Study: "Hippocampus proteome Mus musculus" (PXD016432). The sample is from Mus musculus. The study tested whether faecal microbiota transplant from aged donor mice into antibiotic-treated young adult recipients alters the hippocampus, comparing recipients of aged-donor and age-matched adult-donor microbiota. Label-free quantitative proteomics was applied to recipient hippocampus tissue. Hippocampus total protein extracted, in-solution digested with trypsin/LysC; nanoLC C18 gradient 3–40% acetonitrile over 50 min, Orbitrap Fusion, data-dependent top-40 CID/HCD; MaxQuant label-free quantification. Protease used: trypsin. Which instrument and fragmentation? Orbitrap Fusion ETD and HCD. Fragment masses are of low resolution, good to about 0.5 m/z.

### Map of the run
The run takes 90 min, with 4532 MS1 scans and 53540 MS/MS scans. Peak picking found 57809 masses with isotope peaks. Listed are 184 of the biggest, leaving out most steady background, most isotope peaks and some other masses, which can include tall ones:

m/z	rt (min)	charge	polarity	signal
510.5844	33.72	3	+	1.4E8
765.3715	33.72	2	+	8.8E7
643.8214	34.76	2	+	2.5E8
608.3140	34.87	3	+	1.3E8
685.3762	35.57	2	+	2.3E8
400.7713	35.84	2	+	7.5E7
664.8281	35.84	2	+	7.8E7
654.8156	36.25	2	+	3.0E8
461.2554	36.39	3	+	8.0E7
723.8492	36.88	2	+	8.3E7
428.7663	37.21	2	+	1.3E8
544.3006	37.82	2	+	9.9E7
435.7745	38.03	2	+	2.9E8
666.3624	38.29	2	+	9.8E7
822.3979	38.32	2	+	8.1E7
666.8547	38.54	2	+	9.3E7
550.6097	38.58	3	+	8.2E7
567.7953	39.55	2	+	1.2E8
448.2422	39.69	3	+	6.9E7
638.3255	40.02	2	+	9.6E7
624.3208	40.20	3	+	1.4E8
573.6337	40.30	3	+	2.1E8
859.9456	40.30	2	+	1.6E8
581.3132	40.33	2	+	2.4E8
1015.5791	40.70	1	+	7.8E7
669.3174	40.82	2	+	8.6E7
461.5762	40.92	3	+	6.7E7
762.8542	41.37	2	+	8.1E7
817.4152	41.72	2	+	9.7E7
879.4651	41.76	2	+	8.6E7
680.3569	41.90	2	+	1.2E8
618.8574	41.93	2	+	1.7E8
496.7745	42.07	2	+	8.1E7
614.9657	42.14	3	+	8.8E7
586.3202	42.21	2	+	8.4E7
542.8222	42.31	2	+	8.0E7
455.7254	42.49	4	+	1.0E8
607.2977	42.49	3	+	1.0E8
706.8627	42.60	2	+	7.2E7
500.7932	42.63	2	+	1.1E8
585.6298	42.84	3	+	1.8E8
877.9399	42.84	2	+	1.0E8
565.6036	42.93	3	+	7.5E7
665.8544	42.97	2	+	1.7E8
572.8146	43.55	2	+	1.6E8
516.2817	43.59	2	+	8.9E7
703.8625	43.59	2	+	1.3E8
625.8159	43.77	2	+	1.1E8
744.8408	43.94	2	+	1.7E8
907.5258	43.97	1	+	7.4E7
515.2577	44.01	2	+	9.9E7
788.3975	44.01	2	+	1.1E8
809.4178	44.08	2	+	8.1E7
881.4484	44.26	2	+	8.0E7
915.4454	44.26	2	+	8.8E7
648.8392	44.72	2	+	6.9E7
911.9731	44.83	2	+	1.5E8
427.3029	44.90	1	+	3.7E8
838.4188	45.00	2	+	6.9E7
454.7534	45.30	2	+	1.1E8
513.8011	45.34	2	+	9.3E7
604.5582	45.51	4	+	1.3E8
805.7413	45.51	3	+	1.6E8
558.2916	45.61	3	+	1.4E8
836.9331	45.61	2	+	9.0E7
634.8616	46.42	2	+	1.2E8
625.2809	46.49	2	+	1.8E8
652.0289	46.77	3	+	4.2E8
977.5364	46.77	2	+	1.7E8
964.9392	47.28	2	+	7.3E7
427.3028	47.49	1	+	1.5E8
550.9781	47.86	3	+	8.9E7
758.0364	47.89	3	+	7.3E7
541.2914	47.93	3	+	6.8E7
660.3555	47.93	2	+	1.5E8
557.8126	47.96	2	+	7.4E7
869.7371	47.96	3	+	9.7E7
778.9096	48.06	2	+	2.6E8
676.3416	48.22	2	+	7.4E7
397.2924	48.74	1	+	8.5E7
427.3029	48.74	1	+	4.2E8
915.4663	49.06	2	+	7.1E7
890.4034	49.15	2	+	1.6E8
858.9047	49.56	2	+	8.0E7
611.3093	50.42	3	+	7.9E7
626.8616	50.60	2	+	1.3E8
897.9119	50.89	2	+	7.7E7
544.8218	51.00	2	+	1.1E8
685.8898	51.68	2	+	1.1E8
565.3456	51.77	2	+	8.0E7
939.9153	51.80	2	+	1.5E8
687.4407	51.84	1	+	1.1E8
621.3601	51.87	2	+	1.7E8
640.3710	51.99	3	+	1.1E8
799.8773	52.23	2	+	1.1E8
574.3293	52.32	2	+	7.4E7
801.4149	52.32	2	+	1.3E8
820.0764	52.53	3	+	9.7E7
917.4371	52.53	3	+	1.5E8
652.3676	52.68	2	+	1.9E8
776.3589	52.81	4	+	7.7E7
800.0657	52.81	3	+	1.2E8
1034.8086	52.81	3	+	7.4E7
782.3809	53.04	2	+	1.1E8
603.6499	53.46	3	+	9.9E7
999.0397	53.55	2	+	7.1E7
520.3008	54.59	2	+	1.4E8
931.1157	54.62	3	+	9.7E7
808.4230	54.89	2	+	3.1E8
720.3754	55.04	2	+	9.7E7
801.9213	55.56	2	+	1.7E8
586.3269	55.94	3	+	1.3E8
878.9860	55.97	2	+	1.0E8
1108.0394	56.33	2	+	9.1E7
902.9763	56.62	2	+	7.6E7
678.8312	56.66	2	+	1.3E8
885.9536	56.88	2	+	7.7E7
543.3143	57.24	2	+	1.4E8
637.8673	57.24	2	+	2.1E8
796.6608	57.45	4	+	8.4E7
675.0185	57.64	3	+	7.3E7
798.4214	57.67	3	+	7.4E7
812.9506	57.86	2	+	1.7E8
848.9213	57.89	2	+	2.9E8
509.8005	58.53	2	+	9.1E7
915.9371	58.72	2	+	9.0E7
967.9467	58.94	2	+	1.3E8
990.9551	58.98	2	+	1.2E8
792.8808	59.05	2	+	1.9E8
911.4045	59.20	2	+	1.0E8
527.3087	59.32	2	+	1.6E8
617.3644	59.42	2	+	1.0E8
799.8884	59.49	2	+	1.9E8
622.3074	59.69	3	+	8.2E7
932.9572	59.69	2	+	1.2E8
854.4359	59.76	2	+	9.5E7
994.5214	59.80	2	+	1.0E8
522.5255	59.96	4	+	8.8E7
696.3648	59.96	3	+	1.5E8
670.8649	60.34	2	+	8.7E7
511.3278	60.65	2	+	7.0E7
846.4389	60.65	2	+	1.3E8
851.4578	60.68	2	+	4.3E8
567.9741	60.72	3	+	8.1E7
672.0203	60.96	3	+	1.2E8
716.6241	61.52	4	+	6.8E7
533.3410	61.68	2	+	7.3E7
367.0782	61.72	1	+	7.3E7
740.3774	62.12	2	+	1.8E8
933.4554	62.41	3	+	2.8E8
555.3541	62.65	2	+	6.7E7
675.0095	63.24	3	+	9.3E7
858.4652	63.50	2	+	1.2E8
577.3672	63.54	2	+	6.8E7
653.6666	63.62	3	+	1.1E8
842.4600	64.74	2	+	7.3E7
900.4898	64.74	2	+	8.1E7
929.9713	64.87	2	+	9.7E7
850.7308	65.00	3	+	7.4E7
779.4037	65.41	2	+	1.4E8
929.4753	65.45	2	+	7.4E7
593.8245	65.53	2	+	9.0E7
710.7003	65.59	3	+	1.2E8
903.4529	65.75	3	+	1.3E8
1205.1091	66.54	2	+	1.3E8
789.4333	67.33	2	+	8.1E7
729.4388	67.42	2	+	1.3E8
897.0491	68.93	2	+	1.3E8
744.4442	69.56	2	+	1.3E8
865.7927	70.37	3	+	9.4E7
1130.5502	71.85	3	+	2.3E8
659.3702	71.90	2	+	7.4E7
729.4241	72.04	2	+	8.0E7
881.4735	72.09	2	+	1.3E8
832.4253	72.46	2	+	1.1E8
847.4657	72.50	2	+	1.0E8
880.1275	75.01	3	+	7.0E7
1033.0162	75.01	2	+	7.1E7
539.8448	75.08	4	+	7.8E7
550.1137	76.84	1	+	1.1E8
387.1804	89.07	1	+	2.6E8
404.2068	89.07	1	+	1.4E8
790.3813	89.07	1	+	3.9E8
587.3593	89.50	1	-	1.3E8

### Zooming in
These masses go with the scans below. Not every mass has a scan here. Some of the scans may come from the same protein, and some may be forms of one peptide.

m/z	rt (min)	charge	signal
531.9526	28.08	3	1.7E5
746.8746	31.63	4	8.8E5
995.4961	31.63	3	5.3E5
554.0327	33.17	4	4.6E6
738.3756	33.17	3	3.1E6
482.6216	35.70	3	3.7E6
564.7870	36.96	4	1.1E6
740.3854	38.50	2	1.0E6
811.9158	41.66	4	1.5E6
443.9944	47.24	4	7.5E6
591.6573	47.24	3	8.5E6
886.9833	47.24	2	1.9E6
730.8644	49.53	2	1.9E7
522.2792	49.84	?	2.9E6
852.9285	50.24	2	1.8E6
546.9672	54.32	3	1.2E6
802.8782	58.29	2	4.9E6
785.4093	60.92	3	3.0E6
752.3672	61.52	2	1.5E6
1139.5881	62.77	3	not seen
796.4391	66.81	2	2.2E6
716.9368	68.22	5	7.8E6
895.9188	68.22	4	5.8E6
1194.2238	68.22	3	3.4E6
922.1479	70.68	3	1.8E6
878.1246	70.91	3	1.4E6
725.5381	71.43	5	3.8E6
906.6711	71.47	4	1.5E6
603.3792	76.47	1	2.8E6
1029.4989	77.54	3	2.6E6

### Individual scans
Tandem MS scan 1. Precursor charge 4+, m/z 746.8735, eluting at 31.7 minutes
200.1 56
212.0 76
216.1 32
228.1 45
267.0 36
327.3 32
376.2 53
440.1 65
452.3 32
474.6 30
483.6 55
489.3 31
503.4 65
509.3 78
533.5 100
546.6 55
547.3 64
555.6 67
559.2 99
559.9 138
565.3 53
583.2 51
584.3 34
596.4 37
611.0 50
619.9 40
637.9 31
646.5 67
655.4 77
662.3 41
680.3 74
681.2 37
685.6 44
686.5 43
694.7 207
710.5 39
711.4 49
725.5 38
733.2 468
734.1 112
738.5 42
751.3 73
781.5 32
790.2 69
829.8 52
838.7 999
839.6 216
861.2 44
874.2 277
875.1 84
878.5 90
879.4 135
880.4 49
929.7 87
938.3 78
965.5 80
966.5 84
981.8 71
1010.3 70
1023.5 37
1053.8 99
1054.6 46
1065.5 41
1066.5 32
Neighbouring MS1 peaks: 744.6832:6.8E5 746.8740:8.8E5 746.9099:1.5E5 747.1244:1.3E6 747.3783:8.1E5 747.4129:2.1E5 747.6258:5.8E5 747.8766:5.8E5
Match: EHANIDAQSGSQAPNPSTTISPGKSPPPAK
Chance of being right: 0.99
Could also be: none
Assigned peaks: y5 (509.3), y6 (596.4), y8 (781.5), y9 (878.5), y10 (965.5), y15++ (733.2), y17++ (838.7), y18++ (874.2), y22++ (1053.8), b2 (267.0), b4 (452.3), b5 (565.3), b6 (680.3), b7 (751.3), b8 (879.4), b9 (966.5), b10 (1023.5), b5-H2O (547.3), b6-H2O (662.3), b6 M+1 (681.2), b8 M+1 (880.4)

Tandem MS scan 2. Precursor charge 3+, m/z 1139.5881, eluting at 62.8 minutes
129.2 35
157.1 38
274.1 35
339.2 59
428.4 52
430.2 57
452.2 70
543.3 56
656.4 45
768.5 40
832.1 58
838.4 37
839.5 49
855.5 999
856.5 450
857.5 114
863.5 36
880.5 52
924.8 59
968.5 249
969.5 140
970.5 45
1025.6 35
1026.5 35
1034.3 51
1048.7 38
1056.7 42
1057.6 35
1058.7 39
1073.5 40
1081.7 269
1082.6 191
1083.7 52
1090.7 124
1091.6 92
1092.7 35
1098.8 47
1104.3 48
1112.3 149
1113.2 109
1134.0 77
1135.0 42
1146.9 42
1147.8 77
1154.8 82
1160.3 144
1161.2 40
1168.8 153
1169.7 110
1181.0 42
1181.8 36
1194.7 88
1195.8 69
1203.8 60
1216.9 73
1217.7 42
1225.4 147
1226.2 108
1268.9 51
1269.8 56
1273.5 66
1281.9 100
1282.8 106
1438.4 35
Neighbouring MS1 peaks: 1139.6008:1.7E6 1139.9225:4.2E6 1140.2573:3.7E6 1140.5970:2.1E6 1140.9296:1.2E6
Match: [+43.0058]-IIC[+57.0215]ILSHPIKNTNDANSC[+57.0215]QIIIPQNQVNR
Chance of being right: 0.35
Could also be: none
Assigned peaks: y7 (855.5), y7++ (428.4), y8 (968.5), y9 (1081.7), y10 (1194.7), b3 (430.2), b4 (543.3), b5 (656.4), b7 (880.5), b9 (1090.7), b14++ (832.1), b19++ (1112.3), b20++ (1168.8), b21++ (1225.4), b22++ (1281.9), y7 M+1 (856.5), y8 M+1 (969.5), y9 M+1 (1082.6), b9 M+1 (1091.6), y10 M+1 (1195.8)

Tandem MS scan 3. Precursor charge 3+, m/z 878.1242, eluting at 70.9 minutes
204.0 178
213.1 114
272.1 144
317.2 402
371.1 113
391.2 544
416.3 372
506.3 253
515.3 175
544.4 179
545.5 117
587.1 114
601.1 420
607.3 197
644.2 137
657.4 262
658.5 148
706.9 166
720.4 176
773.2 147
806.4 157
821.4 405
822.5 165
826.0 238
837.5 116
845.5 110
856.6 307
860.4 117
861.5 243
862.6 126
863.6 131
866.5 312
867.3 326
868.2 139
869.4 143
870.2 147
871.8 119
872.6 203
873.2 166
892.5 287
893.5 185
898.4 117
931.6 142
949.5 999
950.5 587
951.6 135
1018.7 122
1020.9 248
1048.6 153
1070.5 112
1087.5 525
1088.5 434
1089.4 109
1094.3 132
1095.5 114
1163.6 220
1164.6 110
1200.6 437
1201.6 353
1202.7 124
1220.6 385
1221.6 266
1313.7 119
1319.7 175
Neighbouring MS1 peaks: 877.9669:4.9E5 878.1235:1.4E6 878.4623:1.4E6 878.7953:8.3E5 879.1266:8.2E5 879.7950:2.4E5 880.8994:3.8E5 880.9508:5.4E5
Match: [+43.0058]-C[+57.0215]IVVEEGKEILVGDVGATITDPFK
Chance of being right: 0.90
Could also be: none
Assigned peaks: y3 (391.2), y4 (506.3), y5 (607.3), y6 (720.4), y7 (821.4), y8 (892.5), y9 (949.5), y10 (1048.6), y11 (1163.6), y12 (1220.6), y13 (1319.7), b1 (204.0), b2 (317.2), b3 (416.3), b4 (515.3), b5 (644.2), b9 (1087.5), b9++ (544.4), b10 (1200.6), b10++ (601.1), b11 (1313.7), b11++ (657.4), y9-H2O (931.6), b9-NH3 (1070.5), b12++ or y20+++ (706.9), y7 M+1 (822.5), y8 M+1 (893.5), y9 M+1 (950.5), b9 M+1 (1088.5), y11 M+1 (1164.6), b10 M+1 (1201.6), y12 M+1 (1221.6)

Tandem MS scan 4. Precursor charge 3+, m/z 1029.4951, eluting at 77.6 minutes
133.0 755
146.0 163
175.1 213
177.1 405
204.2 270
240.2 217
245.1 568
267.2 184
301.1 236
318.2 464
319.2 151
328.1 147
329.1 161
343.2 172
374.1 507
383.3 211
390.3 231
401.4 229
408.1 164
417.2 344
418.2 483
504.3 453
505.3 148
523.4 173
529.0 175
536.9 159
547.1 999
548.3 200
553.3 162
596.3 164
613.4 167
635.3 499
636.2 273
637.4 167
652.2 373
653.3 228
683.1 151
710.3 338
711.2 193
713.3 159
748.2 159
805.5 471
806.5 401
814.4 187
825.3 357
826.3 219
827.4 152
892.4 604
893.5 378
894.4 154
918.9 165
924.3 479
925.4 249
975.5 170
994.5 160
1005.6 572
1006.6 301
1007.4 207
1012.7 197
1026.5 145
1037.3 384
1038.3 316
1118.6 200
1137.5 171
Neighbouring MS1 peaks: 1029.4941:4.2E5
Match: [+43.0058]-MDEEYDVIVLGTGLTEC[+57.0215]ILSGIMSVNGK
Chance of being right: 0.75
Could also be: none
Assigned peaks: y2 (204.2), y3 (318.2), y4 (417.2), y5 (504.3), y6 (635.3), y8 (805.5), y9 (892.4), y10 (1005.6), y11 (1118.6), y18++ (918.9), y19++ (975.5), b1 (175.1), b9 (1137.5), y5 M+1 (505.3), y6 M+1 (636.2), y9 M+1 (893.5), y10 M+1 (1006.6)

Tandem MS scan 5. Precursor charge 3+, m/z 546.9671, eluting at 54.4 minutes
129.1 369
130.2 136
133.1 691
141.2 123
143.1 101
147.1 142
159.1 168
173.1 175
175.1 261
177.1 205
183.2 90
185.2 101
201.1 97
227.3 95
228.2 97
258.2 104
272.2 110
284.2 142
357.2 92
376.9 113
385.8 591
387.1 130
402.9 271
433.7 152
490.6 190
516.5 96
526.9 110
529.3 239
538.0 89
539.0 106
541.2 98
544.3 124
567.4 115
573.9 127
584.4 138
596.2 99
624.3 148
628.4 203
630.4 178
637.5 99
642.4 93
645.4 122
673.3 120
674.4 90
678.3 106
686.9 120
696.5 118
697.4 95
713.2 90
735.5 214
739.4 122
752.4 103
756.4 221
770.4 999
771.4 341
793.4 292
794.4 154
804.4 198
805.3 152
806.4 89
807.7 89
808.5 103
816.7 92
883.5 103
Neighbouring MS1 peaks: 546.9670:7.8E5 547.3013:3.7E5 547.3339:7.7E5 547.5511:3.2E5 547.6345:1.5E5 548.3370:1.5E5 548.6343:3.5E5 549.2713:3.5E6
Match: [+43.0058]-EKVEVQLPELFHK
Chance of being right: 0.80
Could also be: none
Assigned peaks: y1 (147.1), y2 (284.2), y4 (544.3), y5 (673.3), y6 (770.4), y6++ (385.8), y7 (883.5), b1 (173.1), b4 (529.3), b5 (628.4), b6 (756.4), b11++ (678.3), y1-H2O (129.1), p-H2O+++ (541.2), y6 M+1 (771.4)

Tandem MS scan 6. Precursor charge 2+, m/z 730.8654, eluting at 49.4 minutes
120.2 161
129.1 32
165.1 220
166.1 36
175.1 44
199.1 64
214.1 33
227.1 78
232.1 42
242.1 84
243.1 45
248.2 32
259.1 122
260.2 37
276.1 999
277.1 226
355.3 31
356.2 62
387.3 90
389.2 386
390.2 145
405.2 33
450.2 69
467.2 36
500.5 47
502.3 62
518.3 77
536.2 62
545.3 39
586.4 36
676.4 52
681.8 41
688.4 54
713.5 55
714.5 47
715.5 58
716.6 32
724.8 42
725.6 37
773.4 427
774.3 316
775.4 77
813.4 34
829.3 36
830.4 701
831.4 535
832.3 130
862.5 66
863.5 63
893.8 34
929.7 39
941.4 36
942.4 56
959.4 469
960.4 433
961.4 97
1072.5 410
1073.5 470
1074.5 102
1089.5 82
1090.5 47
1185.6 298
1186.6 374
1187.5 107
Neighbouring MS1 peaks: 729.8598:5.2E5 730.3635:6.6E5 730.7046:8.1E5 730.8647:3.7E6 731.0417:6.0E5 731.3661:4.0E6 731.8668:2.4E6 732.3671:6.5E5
Match: FQILEGPPESMGR
Chance of being right: 0.99
Could also be: none
Assigned peaks: y1 (175.1), y2 (232.1), y4 (450.2), y6 (676.4), y7 (773.4), y7++ (387.3), y8 (830.4), y9 (959.4), y10 (1072.5), y11 (1185.6), b2 (276.1), b3 (389.2), b4 (502.3), b6 (688.4), y2-H2O (214.1), y8-NH3 (813.4), y9-H2O (941.4), y9-NH3 (942.4), b2-NH3 (259.1), a2 (248.2), b3 M+1 (390.2)

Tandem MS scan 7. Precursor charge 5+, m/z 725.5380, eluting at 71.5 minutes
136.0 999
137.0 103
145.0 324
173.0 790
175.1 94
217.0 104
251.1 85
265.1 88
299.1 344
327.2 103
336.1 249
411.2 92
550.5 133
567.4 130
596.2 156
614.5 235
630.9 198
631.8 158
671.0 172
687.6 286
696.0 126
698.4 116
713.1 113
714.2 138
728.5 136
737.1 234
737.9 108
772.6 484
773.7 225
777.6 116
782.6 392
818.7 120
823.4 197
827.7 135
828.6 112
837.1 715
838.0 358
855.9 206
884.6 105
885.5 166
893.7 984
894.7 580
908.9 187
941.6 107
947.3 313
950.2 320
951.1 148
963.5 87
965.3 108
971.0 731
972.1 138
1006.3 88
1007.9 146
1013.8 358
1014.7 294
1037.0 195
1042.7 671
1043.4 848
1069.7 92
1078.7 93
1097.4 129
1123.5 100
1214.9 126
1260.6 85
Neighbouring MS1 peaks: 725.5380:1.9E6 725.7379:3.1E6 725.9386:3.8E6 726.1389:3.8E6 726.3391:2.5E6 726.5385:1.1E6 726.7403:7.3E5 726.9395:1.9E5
Match: [+43.0058]-EYYSEADASHC[+57.0215]IQQILEAVLHC[+57.0215]HQMGVVHR
Chance of being right: 0.80
Could also be: none
Assigned peaks: y1 (175.1), y3 (411.2), y5 (567.4), y6 (698.4), y8 (963.5), y9 (1123.5), y10 (1260.6), y10++ (630.9), y11++ (687.6), y12++ (737.1), y13++ (772.6), y14++ (837.1), y15++ (893.7), y15+++ (596.2), y16++ (950.2), y20++ (1214.9), y21+++ (855.9), y24+++ (947.3), y27+++ (1042.7), b1 (173.0), b2 (336.1), a1 (145.0), y17++ or y26+++ (1013.8), imm Y (136.0)

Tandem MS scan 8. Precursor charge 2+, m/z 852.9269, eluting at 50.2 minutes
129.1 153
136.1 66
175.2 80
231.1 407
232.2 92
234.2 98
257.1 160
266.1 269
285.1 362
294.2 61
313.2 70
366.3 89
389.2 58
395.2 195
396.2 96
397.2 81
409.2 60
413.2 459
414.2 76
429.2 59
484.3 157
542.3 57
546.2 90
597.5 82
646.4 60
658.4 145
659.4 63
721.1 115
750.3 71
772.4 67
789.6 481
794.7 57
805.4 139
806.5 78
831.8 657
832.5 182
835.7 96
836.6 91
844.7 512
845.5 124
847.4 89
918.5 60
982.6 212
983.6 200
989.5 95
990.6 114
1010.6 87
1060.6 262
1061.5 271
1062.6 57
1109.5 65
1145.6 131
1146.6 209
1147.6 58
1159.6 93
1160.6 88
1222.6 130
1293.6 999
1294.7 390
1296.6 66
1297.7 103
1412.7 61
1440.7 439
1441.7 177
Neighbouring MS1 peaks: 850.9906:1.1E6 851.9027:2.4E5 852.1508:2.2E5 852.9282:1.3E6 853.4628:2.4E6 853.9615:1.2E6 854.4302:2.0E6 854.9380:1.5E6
Match: [+43.0058]-HLDHVAALFPGDVDR
Chance of being right: 0.30
Could also be: none
Assigned peaks: y1 (175.2), y3 (389.2), y6 (658.4), y7 (805.4), y8 (918.5), y9 (989.5), y10 (1060.6), y11 (1159.6), y12 (1296.6), b2 (294.2), b3 (409.2), b4 (546.2), a2 (266.1), y6 M+1 (659.4), y7 M+1 (806.5)

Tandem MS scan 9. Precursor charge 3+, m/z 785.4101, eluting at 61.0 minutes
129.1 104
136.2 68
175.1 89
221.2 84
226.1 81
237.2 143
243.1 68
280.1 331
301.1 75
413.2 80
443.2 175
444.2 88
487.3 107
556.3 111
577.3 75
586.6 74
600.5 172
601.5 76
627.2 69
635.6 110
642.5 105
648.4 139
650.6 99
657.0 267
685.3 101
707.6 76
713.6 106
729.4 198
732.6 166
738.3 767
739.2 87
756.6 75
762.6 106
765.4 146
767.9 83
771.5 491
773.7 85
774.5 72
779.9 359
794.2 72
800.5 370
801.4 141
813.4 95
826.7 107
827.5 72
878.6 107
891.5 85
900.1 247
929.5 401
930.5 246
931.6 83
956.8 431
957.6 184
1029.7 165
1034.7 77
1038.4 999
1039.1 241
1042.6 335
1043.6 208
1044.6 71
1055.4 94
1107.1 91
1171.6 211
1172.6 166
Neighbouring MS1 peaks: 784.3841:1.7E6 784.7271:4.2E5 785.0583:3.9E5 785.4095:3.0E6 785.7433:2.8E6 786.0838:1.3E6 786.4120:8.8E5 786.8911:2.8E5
Match: [+43.0058]-VHYLEQQNKEIEAEIQALR
Chance of being right: 0.70
Could also be: none
Assigned peaks: y1 (175.1), y4 (487.3), y5 (600.5), y6 (729.4), y7 (800.5), y8 (929.5), y9 (1042.6), y10 (1171.6), y10++ (586.6), y11++ (650.6), y12++ (707.6), y13++ (771.5), y15++ (900.1), y16++ (956.8), y17++ (1038.4), y18+++ (738.3), b2 (280.1), b3 (443.2), b4 (556.3), b5 (685.3), b8 (1055.4), b10++ (657.0), b11++ (713.6), y10-H2O++ (577.3), b6 or b13++ (813.4), imm Y (136.2), y5 M+1 (601.5), y7 M+1 (801.4), y8 M+1 (930.5), y9 M+1 (1043.6), y10 M+1 (1172.6)

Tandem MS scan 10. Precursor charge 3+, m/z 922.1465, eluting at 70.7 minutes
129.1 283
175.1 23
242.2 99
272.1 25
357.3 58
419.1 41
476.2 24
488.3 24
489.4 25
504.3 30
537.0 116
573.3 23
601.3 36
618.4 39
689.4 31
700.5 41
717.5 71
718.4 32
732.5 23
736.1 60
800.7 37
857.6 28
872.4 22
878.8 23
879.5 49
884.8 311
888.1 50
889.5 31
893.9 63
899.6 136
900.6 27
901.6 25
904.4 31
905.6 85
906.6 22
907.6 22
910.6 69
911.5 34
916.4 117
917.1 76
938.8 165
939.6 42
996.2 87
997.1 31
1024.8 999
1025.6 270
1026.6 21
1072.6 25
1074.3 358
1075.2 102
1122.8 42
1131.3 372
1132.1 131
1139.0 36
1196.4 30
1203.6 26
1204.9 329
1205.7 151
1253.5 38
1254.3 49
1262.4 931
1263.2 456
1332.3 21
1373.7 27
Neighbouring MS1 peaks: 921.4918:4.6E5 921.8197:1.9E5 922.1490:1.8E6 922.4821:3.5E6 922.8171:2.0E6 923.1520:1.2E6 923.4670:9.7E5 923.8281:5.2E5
Match: LKDFNVGDYIEAVLDRNLAENISR
Chance of being right: 0.99
Could also be: none
Assigned peaks: y1 (175.1), y4 (489.4), y6 (689.4), y9 (1072.6), y9++ (537.0), y13++ (736.1), y14++ (800.7), y16++ (938.8), y17++ (996.2), y18++ (1024.8), y20++ (1131.3), y21++ (1204.9), y22++ (1262.4), y23+++ (884.8), b2 (242.2), b4 (504.3), b6 (717.5), b8 (889.5), y8-NH3 (899.6), b8-NH3 (872.4), y19++ or b19++ (1074.3), b6 M+1 (718.4), y8-NH3 M+1 (900.6)

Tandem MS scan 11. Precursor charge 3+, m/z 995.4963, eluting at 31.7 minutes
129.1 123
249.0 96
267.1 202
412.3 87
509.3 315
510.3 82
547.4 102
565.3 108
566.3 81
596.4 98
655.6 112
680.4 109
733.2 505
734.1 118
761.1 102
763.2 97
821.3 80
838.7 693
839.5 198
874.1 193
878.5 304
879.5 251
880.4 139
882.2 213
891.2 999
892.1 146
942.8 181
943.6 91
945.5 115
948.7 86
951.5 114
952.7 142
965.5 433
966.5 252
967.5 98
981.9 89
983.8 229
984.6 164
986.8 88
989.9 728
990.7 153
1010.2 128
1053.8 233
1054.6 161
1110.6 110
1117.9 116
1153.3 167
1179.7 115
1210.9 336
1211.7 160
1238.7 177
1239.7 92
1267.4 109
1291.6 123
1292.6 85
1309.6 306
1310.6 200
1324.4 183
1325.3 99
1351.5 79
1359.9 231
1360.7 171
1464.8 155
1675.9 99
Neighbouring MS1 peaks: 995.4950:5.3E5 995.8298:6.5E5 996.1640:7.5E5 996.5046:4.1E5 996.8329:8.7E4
Same neutral mass as scan 1, in a different charge state and at about the same time. The peaks in common include that scan's y5, y6, y9, y10, y15++, y17++, y18++ and y22++.
Match: EHANIDAQSGSQAPNPSTTISPGKSPPPAK
Chance of being right: 0.99
Could also be: none
Assigned peaks: y4 (412.3), y5 (509.3), y6 (596.4), y9 (878.5), y10 (965.5), y12 (1179.7), y15 (1464.8), y15++ (733.2), y17 (1675.9), y17++ (838.7), y18++ (874.1), y20++ (981.9), y21++ (1010.2), y22++ (1053.8), y23++ (1117.9), y24++ (1153.3), y25++ (1210.9), y26++ (1267.4), y27++ (1324.4), y28++ (1359.9), y29+++ (952.7), b2 (267.1), b5 (565.3), b6 (680.4), b11 (1110.6), b13 (1309.6), b13++ (655.6), b15++ (761.1), b27+++ (891.2), y1-H2O (129.1), y28-NH3++ (1351.5), b2-H2O (249.0), b13-H2O (1291.6), b25++ or b12 (1238.7), p-H2O+++ (989.9), y5 M+1 (510.3), b13 M+1 (1310.6)

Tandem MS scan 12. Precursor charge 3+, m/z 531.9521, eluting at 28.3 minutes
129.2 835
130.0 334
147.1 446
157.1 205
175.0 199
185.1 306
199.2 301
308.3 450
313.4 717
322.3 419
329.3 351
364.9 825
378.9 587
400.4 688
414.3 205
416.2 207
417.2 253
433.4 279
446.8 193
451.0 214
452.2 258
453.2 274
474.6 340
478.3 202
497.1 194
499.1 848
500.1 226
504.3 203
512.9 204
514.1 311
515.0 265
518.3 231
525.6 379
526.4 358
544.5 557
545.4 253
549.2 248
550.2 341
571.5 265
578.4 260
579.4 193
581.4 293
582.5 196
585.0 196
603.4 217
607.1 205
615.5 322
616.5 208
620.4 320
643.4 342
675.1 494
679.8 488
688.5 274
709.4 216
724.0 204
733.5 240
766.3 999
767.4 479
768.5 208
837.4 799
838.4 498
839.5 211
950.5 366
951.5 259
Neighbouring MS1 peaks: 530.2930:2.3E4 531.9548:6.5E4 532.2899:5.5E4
Match: RC[+57.0215]VKVLAGQ[+0.9840]EYAAK
Chance of being right: 0.80
Could also be: RC[+57.0215]VKVLAGQEYAAK picked at isotope +1 (0.10)
Deamidation and a 13C precursor both add about 1 Da.
Assigned peaks (first sequence): y1 (147.1), y4 (452.2), y5 (581.4), b3 (416.2), b5 (643.4), b5++ (322.3), b6++ (378.9), b7++ (414.3), a1 or y1-H2O (129.2)

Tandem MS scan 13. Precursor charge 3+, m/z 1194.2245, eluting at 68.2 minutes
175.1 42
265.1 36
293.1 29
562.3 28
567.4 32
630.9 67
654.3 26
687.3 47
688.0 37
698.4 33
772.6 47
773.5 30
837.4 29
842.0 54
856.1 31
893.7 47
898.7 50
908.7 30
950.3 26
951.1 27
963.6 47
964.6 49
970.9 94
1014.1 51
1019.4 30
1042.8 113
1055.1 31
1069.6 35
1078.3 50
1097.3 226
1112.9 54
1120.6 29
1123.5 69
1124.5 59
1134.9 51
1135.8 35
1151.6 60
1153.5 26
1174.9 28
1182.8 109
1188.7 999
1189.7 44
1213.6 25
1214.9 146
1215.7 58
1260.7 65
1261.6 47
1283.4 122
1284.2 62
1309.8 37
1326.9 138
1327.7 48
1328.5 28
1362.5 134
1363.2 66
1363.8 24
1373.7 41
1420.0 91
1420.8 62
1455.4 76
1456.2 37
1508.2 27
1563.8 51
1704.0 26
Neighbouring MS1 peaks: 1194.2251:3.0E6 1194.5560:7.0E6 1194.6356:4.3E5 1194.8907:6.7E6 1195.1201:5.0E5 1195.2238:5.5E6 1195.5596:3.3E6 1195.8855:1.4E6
Match: EYYSEADASHC[+57.0215]IQQILEAVLHC[+57.0215]HQMGVVHR
Chance of being right: 0.99
Could also be: none
Assigned peaks: y1 (175.1), y5 (567.4), y6 (698.4), y8 (963.6), y9 (1123.5), y9++ (562.3), y10 (1260.7), y10++ (630.9), y11 (1373.7), y11++ (687.3), y13++ (772.6), y15++ (893.7), y16++ (950.3), y17++ (1014.1), y18++ (1078.3), y19++ (1134.9), y20++ (1214.9), y21++ (1283.4), y22++ (1326.9), y23++ (1362.5), y24++ (1420.0), y25++ (1455.4), y25+++ (970.9), y27+++ (1042.8), y28+++ (1097.3), b2 (293.1), b10 (1153.5), b14++ (842.0), b17++ (1019.4), b18++ (1055.1), b22++ (1309.8), b29++ (1704.0), b5-H2O (654.3), a2 (265.1), y9 M+1 (1124.5), y10 M+1 (1261.6)

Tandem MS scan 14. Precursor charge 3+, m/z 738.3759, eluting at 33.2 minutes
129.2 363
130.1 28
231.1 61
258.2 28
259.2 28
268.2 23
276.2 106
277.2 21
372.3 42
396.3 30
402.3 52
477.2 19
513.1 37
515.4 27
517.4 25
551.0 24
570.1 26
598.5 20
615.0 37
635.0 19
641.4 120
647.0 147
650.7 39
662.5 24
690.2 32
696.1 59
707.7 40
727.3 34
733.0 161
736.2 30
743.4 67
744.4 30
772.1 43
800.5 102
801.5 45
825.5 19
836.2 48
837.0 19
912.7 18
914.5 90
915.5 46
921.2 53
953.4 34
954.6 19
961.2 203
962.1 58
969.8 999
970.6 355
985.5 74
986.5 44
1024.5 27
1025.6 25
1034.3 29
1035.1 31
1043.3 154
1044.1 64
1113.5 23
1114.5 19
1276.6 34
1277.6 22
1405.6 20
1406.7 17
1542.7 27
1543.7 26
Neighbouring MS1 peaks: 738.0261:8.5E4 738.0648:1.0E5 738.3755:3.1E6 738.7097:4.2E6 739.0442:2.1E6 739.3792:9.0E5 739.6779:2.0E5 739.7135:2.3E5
Match: KFPGIKHEYQANGPEDLNR
Chance of being right: 0.99
Could also be: none
Assigned peaks: y3 (402.3), y4 (517.4), y6 (743.4), y6++ (372.3), y7 (800.5), y8 (914.5), y9 (985.5), y10 (1113.5), y11 (1276.6), y12 (1405.6), y13 (1542.7), y13++ (772.1), y14++ (836.2), y16++ (921.2), y17++ (969.8), y17+++ (647.0), y18++ (1043.3), b2 (276.2), b9++ (551.0), b10++ (615.0), b11++ (650.7), b12++ (707.7), b13++ (736.2), y17-NH3++ (961.2), b2-H2O (258.2), a5 (515.4), y6 M+1 (744.4), y7 M+1 (801.5), y8 M+1 (915.5), y9 M+1 (986.5), y10 M+1 (1114.5), y11 M+1 (1277.6), y12 M+1 (1406.7), y13 M+1 (1543.7)

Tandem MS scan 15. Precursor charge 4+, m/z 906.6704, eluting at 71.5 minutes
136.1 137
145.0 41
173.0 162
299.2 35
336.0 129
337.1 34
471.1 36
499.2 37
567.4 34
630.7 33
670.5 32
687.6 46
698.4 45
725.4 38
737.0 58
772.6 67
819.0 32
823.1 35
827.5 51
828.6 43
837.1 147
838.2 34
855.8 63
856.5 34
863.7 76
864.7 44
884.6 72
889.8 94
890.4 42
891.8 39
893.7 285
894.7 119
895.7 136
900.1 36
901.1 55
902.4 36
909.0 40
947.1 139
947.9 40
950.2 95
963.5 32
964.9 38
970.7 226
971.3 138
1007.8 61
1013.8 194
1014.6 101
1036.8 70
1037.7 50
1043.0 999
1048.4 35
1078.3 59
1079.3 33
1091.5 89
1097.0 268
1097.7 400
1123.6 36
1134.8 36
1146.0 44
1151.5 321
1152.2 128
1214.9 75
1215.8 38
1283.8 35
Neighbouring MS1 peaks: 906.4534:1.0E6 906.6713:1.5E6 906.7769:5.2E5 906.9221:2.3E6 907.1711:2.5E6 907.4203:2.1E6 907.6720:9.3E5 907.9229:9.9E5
Compared with scan 13, this peptide measures about 43.00 Da heavier. The peaks in common include scan 13's y9, y13++, y15++, y16++, y18++, y19++, y20++ and y28+++. Shifted by that mass: that scan's b2 to 336.0.
Match: [+43.0058]-EYYSEADASHC[+57.0215]IQQILEAVLHC[+57.0215]HQMGVVHR
Chance of being right: 0.90
Could also be: none
Assigned peaks: y5 (567.4), y6 (698.4), y8 (963.5), y9 (1123.6), y12++ (737.0), y13++ (772.6), y14++ (837.1), y15++ (893.7), y16++ (950.2), y18++ (1078.3), y19++ (1134.8), y20++ (1214.9), y24+++ (947.1), y28+++ (1097.0), y29+++ (1151.5), b1 (173.0), b2 (336.0), b3 (499.2), a1 (145.0), a3 (471.1), y26+++ or y17++ (1013.8), imm Y (136.1)

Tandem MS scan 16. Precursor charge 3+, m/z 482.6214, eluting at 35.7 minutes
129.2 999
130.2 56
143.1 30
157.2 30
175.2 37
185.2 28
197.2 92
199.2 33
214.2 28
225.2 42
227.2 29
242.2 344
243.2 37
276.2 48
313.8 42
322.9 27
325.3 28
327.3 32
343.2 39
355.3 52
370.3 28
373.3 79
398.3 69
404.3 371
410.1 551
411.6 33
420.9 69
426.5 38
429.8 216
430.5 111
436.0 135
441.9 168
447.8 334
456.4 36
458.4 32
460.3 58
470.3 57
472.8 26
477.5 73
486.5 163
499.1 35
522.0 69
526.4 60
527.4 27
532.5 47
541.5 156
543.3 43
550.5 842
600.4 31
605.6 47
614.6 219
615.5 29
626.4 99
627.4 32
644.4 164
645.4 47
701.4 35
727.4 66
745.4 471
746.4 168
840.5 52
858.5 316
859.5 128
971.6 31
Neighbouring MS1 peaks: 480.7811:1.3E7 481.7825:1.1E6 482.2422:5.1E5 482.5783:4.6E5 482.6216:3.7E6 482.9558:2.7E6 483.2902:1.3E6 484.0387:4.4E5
Match: [+43.0058]-LKGAILTTMLVSR
Chance of being right: 0.80
Could also be: none
Assigned peaks: y1 (175.2), y7++ (404.3), b5 (526.4), b9++ (486.5), b10++ (543.3), y3-H2O (343.2), y4-H2O (456.4), a1 (129.2), b5 M+1 (527.4)

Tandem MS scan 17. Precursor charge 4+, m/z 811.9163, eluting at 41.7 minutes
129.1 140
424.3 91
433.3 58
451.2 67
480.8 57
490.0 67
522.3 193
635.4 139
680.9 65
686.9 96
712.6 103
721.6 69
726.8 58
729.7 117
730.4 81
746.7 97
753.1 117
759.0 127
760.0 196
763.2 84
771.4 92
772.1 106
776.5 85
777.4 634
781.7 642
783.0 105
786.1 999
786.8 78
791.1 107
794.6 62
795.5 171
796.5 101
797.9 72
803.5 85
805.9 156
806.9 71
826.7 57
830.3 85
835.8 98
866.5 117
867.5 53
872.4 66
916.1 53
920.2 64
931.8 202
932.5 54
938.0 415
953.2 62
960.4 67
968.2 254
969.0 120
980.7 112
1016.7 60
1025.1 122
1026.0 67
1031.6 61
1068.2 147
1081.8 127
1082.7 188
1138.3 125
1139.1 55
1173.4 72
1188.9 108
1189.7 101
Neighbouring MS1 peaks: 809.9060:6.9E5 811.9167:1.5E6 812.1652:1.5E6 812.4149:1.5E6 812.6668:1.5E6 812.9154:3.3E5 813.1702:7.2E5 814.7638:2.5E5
Match: NSKPVHTTILNPHIHLM[+57.0215]GDESAC[+57.0215]IAYIR
Chance of being right: 0.15
Could also be: NSKPVHTTILNPH[+57.0215]IHLMGDESAC[+57.0215]IAYIR (0.05); NSKPVHTTILNPHIH[+57.0215]LMGDESAC[+57.0215]IAYIR (0.05)
Localization is not certain.
Assigned peaks (first sequence): y3 (451.2), y4 (522.3), y5 (635.4), y6 (795.5), y7 (866.5), y9 (1082.7), b9++ (490.0), y6-H2O or b14++ (777.4), y6 M+1 (796.5), y7 M+1 (867.5)

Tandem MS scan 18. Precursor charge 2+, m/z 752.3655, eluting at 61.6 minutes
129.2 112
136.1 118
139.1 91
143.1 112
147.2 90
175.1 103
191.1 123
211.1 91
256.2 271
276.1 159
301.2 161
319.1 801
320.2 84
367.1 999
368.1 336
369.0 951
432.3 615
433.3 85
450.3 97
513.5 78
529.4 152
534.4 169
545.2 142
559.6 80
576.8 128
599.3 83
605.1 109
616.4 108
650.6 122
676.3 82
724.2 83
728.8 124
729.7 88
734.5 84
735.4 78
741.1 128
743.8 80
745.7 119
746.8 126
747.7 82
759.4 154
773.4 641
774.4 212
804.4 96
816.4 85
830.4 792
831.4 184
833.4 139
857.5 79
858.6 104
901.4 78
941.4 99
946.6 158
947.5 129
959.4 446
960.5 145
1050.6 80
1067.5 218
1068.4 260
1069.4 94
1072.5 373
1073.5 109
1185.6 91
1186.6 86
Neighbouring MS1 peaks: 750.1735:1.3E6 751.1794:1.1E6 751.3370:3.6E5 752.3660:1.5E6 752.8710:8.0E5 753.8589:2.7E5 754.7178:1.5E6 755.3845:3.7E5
Compared with scan 6, this peptide measures about 43.00 Da heavier. Shared peaks include that scan's y1, y4, y6, y7, y8, y9, y10 and y11. Moved by the same mass: scan 6's b2 to 319.1, b3 to 432.3, b4 to 545.2.
Match: [+43.0058]-FQILEGPPESMGR
Chance of being right: 0.90
Could also be: none
Assigned peaks: y1 (175.1), y4 (450.3), y6 (676.3), y7 (773.4), y8 (830.4), y9 (959.4), y10 (1072.5), y11 (1185.6), b1 (191.1), b2 (319.1), b3 (432.3), b4 (545.2), y9-H2O (941.4), b2-H2O (301.2), b3 M+1 (433.3), y7 M+1 (774.4), y8 M+1 (831.4), y9 M+1 (960.5), y10 M+1 (1073.5), y11 M+1 (1186.6)

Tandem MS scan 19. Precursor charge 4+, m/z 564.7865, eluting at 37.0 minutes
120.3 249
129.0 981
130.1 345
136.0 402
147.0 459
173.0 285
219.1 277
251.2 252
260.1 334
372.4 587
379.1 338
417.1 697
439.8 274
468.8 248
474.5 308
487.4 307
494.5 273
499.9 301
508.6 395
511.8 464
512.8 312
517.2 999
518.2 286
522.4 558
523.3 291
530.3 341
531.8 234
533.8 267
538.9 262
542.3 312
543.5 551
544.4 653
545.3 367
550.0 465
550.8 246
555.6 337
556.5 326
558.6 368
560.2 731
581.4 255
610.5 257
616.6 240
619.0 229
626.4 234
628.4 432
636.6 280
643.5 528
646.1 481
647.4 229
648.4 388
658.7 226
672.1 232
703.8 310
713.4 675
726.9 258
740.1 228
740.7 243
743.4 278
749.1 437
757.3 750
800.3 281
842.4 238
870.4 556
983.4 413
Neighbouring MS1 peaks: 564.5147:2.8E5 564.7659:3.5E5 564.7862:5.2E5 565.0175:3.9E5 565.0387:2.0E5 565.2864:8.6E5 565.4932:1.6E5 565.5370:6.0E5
Match: none found

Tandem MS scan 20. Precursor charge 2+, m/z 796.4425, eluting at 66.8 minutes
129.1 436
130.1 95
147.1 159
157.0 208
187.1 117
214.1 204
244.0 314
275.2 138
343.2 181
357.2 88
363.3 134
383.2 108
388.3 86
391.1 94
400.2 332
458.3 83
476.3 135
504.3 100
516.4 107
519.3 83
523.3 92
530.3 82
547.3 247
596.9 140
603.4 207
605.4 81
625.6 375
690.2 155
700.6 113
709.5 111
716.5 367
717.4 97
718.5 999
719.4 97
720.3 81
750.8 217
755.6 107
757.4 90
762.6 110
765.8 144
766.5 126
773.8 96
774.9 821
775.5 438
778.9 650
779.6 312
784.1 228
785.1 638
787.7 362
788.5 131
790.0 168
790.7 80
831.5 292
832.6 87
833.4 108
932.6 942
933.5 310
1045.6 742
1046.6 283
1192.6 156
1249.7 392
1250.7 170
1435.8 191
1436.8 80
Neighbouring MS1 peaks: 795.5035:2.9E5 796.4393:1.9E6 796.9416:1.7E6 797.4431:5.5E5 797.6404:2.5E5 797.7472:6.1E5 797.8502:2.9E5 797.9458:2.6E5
Match: [+43.0058]-IGEGFLTDLSQLKK
Chance of being right: 0.85
Could also be: none
Assigned peaks: y1 (147.1), y2 (275.2), y3 (388.3), y4 (516.4), y5 (603.4), y6 (716.5), y7 (831.5), y8 (932.6), y9 (1045.6), y9++ (523.3), y10 (1192.6), y10++ (596.9), y11 (1249.7), y11++ (625.6), y13 (1435.8), y13++ (718.5), b1 (157.0), b2 (214.1), b3 (343.2), b4 (400.2), b5 (547.3), y13-H2O++ (709.5), b4-NH3 (383.2), b5-NH3 (530.3), a1 (129.1), a5 (519.3), p-H2O++ (787.7), y6 M+1 (717.4), y7 M+1 (832.6), y8 M+1 (933.5), y9 M+1 (1046.6), y11 M+1 (1250.7), y13 M+1 (1436.8)

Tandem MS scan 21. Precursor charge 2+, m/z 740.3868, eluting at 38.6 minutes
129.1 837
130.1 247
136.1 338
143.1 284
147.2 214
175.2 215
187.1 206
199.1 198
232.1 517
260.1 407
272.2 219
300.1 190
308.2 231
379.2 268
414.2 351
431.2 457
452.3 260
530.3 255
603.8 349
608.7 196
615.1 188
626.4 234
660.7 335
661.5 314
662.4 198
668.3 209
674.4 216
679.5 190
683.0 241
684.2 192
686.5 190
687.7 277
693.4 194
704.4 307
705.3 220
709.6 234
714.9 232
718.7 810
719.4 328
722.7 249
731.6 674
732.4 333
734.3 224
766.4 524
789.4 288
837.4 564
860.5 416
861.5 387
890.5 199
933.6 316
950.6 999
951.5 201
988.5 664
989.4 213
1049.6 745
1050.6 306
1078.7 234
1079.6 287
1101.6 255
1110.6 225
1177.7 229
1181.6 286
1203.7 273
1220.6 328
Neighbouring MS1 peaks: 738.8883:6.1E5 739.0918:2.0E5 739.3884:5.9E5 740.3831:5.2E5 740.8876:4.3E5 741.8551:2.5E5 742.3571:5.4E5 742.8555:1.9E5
Match: C[+57.0215]VK[+43.0058]VLAGQEYAAK
Chance of being right: 0.85
Could also be: [+43.0058]-C[+57.0215]VKVLAGQEYAAK (0.05)
Localization is not certain.
Assigned peaks (first sequence): y1 (147.2), y4 (452.3), y7 (766.4), y8 (837.4), y9 (950.6), y10 (1049.6), y11 (1220.6), y12++ (660.7), b2 (260.1), b3 (431.2), b4 (530.3), y1-H2O (129.1), y3-NH3 (272.2), y11-NH3 (1203.7), b3-NH3 (414.2), b5-NH3 (626.4), a2 (232.1), p-H2O++ (731.6), p-NH3++ (732.4), imm Y (136.1), y9 M+1 (951.5), y10 M+1 (1050.6)

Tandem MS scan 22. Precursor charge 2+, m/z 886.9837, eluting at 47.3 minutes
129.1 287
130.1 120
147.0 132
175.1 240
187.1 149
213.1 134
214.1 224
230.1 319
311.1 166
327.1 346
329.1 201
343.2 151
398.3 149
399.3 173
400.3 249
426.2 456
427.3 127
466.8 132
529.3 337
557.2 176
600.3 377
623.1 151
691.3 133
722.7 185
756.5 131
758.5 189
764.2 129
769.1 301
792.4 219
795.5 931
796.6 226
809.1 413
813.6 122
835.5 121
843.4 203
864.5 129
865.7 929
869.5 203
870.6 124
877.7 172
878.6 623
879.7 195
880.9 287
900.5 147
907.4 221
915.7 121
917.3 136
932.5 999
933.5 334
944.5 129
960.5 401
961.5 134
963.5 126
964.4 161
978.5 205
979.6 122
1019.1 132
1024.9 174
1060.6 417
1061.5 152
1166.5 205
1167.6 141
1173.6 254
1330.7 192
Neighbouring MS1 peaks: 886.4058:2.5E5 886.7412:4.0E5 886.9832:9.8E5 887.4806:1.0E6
Match: [+43.0058]-ITAAEALKHPWISHR
Chance of being right: 0.85
Could also be: none
Assigned peaks: y1 (175.1), y3 (399.3), y6 (795.5), y7 (932.5), y7++ (466.8), y8 (1060.6), y9 (1173.6), y10++ (623.1), y13++ (758.5), y14++ (809.1), b3 (329.1), b4 (400.3), b5 (529.3), b6 (600.3), b9 (978.5), b3-H2O (311.1), b9-H2O (960.5), a1 (129.1), a2 (230.1), y6 M+1 (796.6), y7 M+1 (933.5), b9 M+1 (979.6), y8 M+1 (1061.5)

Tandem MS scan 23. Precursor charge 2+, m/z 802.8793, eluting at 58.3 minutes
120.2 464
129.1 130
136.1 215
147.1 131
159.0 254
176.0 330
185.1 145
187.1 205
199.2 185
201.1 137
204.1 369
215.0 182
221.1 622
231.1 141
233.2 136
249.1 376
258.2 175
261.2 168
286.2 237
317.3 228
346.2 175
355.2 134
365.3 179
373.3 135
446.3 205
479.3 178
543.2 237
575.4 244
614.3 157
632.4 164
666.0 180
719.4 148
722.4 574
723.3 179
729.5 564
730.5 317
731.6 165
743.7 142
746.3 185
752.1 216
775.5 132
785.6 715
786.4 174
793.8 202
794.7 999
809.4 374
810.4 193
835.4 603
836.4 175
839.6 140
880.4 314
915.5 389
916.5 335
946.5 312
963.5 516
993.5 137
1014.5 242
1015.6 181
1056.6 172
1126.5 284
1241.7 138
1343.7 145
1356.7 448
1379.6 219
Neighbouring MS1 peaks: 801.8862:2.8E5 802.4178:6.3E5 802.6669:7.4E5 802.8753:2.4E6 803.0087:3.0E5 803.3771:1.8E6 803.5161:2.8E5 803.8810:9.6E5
Match: FTDDYQLFEELGK
Chance of being right: 0.99
Could also be: none
Assigned peaks: y1 (147.1), y2 (204.1), y3 (317.3), y4 (446.3), y5 (575.4), y6 (722.4), y7 (835.4), y8 (963.5), y9 (1126.5), y10 (1241.7), y11 (1356.7), y12++ (729.5), b2 (249.1), b4 (479.3), y1-H2O (129.1), y2-NH3 (187.1), b2-H2O (231.1), b3-H2O (346.2), a2 (221.1), a5 (614.3), p-H2O++ (793.8), p-NH3++ (794.7), imm Y (136.1), y6 M+1 (723.3), y7 M+1 (836.4)

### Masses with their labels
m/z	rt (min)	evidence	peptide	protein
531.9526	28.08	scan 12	RC[+57.0215]VKVLAGQ[+0.9840]EYAAK (uncertain)	Camk2a
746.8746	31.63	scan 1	EHANIDAQSGSQAPNPSTTISPGKSPPPAK	Sirt2
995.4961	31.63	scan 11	EHANIDAQSGSQAPNPSTTISPGKSPPPAK	Sirt2
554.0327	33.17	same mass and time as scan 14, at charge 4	KFPGIKHEYQANGPEDLNR	Dstn
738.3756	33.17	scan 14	KFPGIKHEYQANGPEDLNR	Dstn
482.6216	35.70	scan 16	[+43.0058]-LKGAILTTMLVSR (uncertain)	Camk2g, if the peptide is right
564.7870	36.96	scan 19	no label	-
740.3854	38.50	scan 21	C[+57.0215]VK[+43.0058]VLAGQEYAAK (site uncertain)	Camk2a
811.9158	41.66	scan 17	NSKPVHTTILNPHIHLM[+57.0215]GDESAC[+57.0215]IAYIR (only a guess)	Camk2a, if the peptide is right
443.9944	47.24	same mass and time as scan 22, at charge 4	[+43.0058]-ITAAEALKHPWISHR	Camk2a
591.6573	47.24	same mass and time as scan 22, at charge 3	[+43.0058]-ITAAEALKHPWISHR	Camk2a
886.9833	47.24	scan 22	[+43.0058]-ITAAEALKHPWISHR	Camk2a
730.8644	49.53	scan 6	FQILEGPPESMGR	Gdi1
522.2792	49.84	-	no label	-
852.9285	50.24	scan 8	[+43.0058]-HLDHVAALFPGDVDR (only a guess)	Pygb, if the peptide is right
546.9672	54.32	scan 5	[+43.0058]-EKVEVQLPELFHK (uncertain)	Kcnab2, if the peptide is right
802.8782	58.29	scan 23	FTDDYQLFEELGK	Camk2g
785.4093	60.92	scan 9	[+43.0058]-VHYLEQQNKEIEAEIQALR (uncertain)	Nefm, if the peptide is right
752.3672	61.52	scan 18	[+43.0058]-FQILEGPPESMGR	Gdi1
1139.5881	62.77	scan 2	[+43.0058]-IIC[+57.0215]ILSHPIKNTNDANSC[+57.0215]QIIIPQNQVNR (only a guess)	Gdi1, if the peptide is right
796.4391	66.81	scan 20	[+43.0058]-IGEGFLTDLSQLKK	Pygb
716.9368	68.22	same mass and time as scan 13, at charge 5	EYYSEADASHC[+57.0215]IQQILEAVLHC[+57.0215]HQMGVVHR	Camk2a (or a close relative)
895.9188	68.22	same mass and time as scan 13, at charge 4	EYYSEADASHC[+57.0215]IQQILEAVLHC[+57.0215]HQMGVVHR	Camk2a (or a close relative)
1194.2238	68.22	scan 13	EYYSEADASHC[+57.0215]IQQILEAVLHC[+57.0215]HQMGVVHR	Camk2a (or a close relative)
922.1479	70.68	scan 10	LKDFNVGDYIEAVLDRNLAENISR	Pygb
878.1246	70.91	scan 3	[+43.0058]-C[+57.0215]IVVEEGKEILVGDVGATITDPFK	Dstn
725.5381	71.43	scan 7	[+43.0058]-EYYSEADASHC[+57.0215]IQQILEAVLHC[+57.0215]HQMGVVHR (uncertain)	Camk2a (or a close relative), if the peptide is right
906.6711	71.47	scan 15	[+43.0058]-EYYSEADASHC[+57.0215]IQQILEAVLHC[+57.0215]HQMGVVHR	Camk2a (or a close relative)
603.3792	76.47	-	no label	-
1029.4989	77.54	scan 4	[+43.0058]-MDEEYDVIVLGTGLTEC[+57.0215]ILSGIMSVNGK (uncertain)	Gdi1, if the peptide is right

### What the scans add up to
- Scans 3 and 14: 2 peptides of Destrin (Dstn, Q9R0P5). These scans cover residues 46-69 and 127-145 of its 165 residues.
- Scans 10 and 20: 2 peptides of Glycogen phosphorylase, brain form (Pygb, Q8CI94). These scans cover residues 255-278 and 508-521 of its 843 residues. Scan 8 may belong here too.
- Scans 12, 13, 15, 21 and 22: 4 peptides of Calcium/calmodulin-dependent protein kinase type II subunit alpha (Camk2a, P11798). These scans cover residues 29-42, 105-134 and 260-274 of its 478 residues. 1 of the peptides could also come from a close relative. Scans 7 and 17 may belong here too.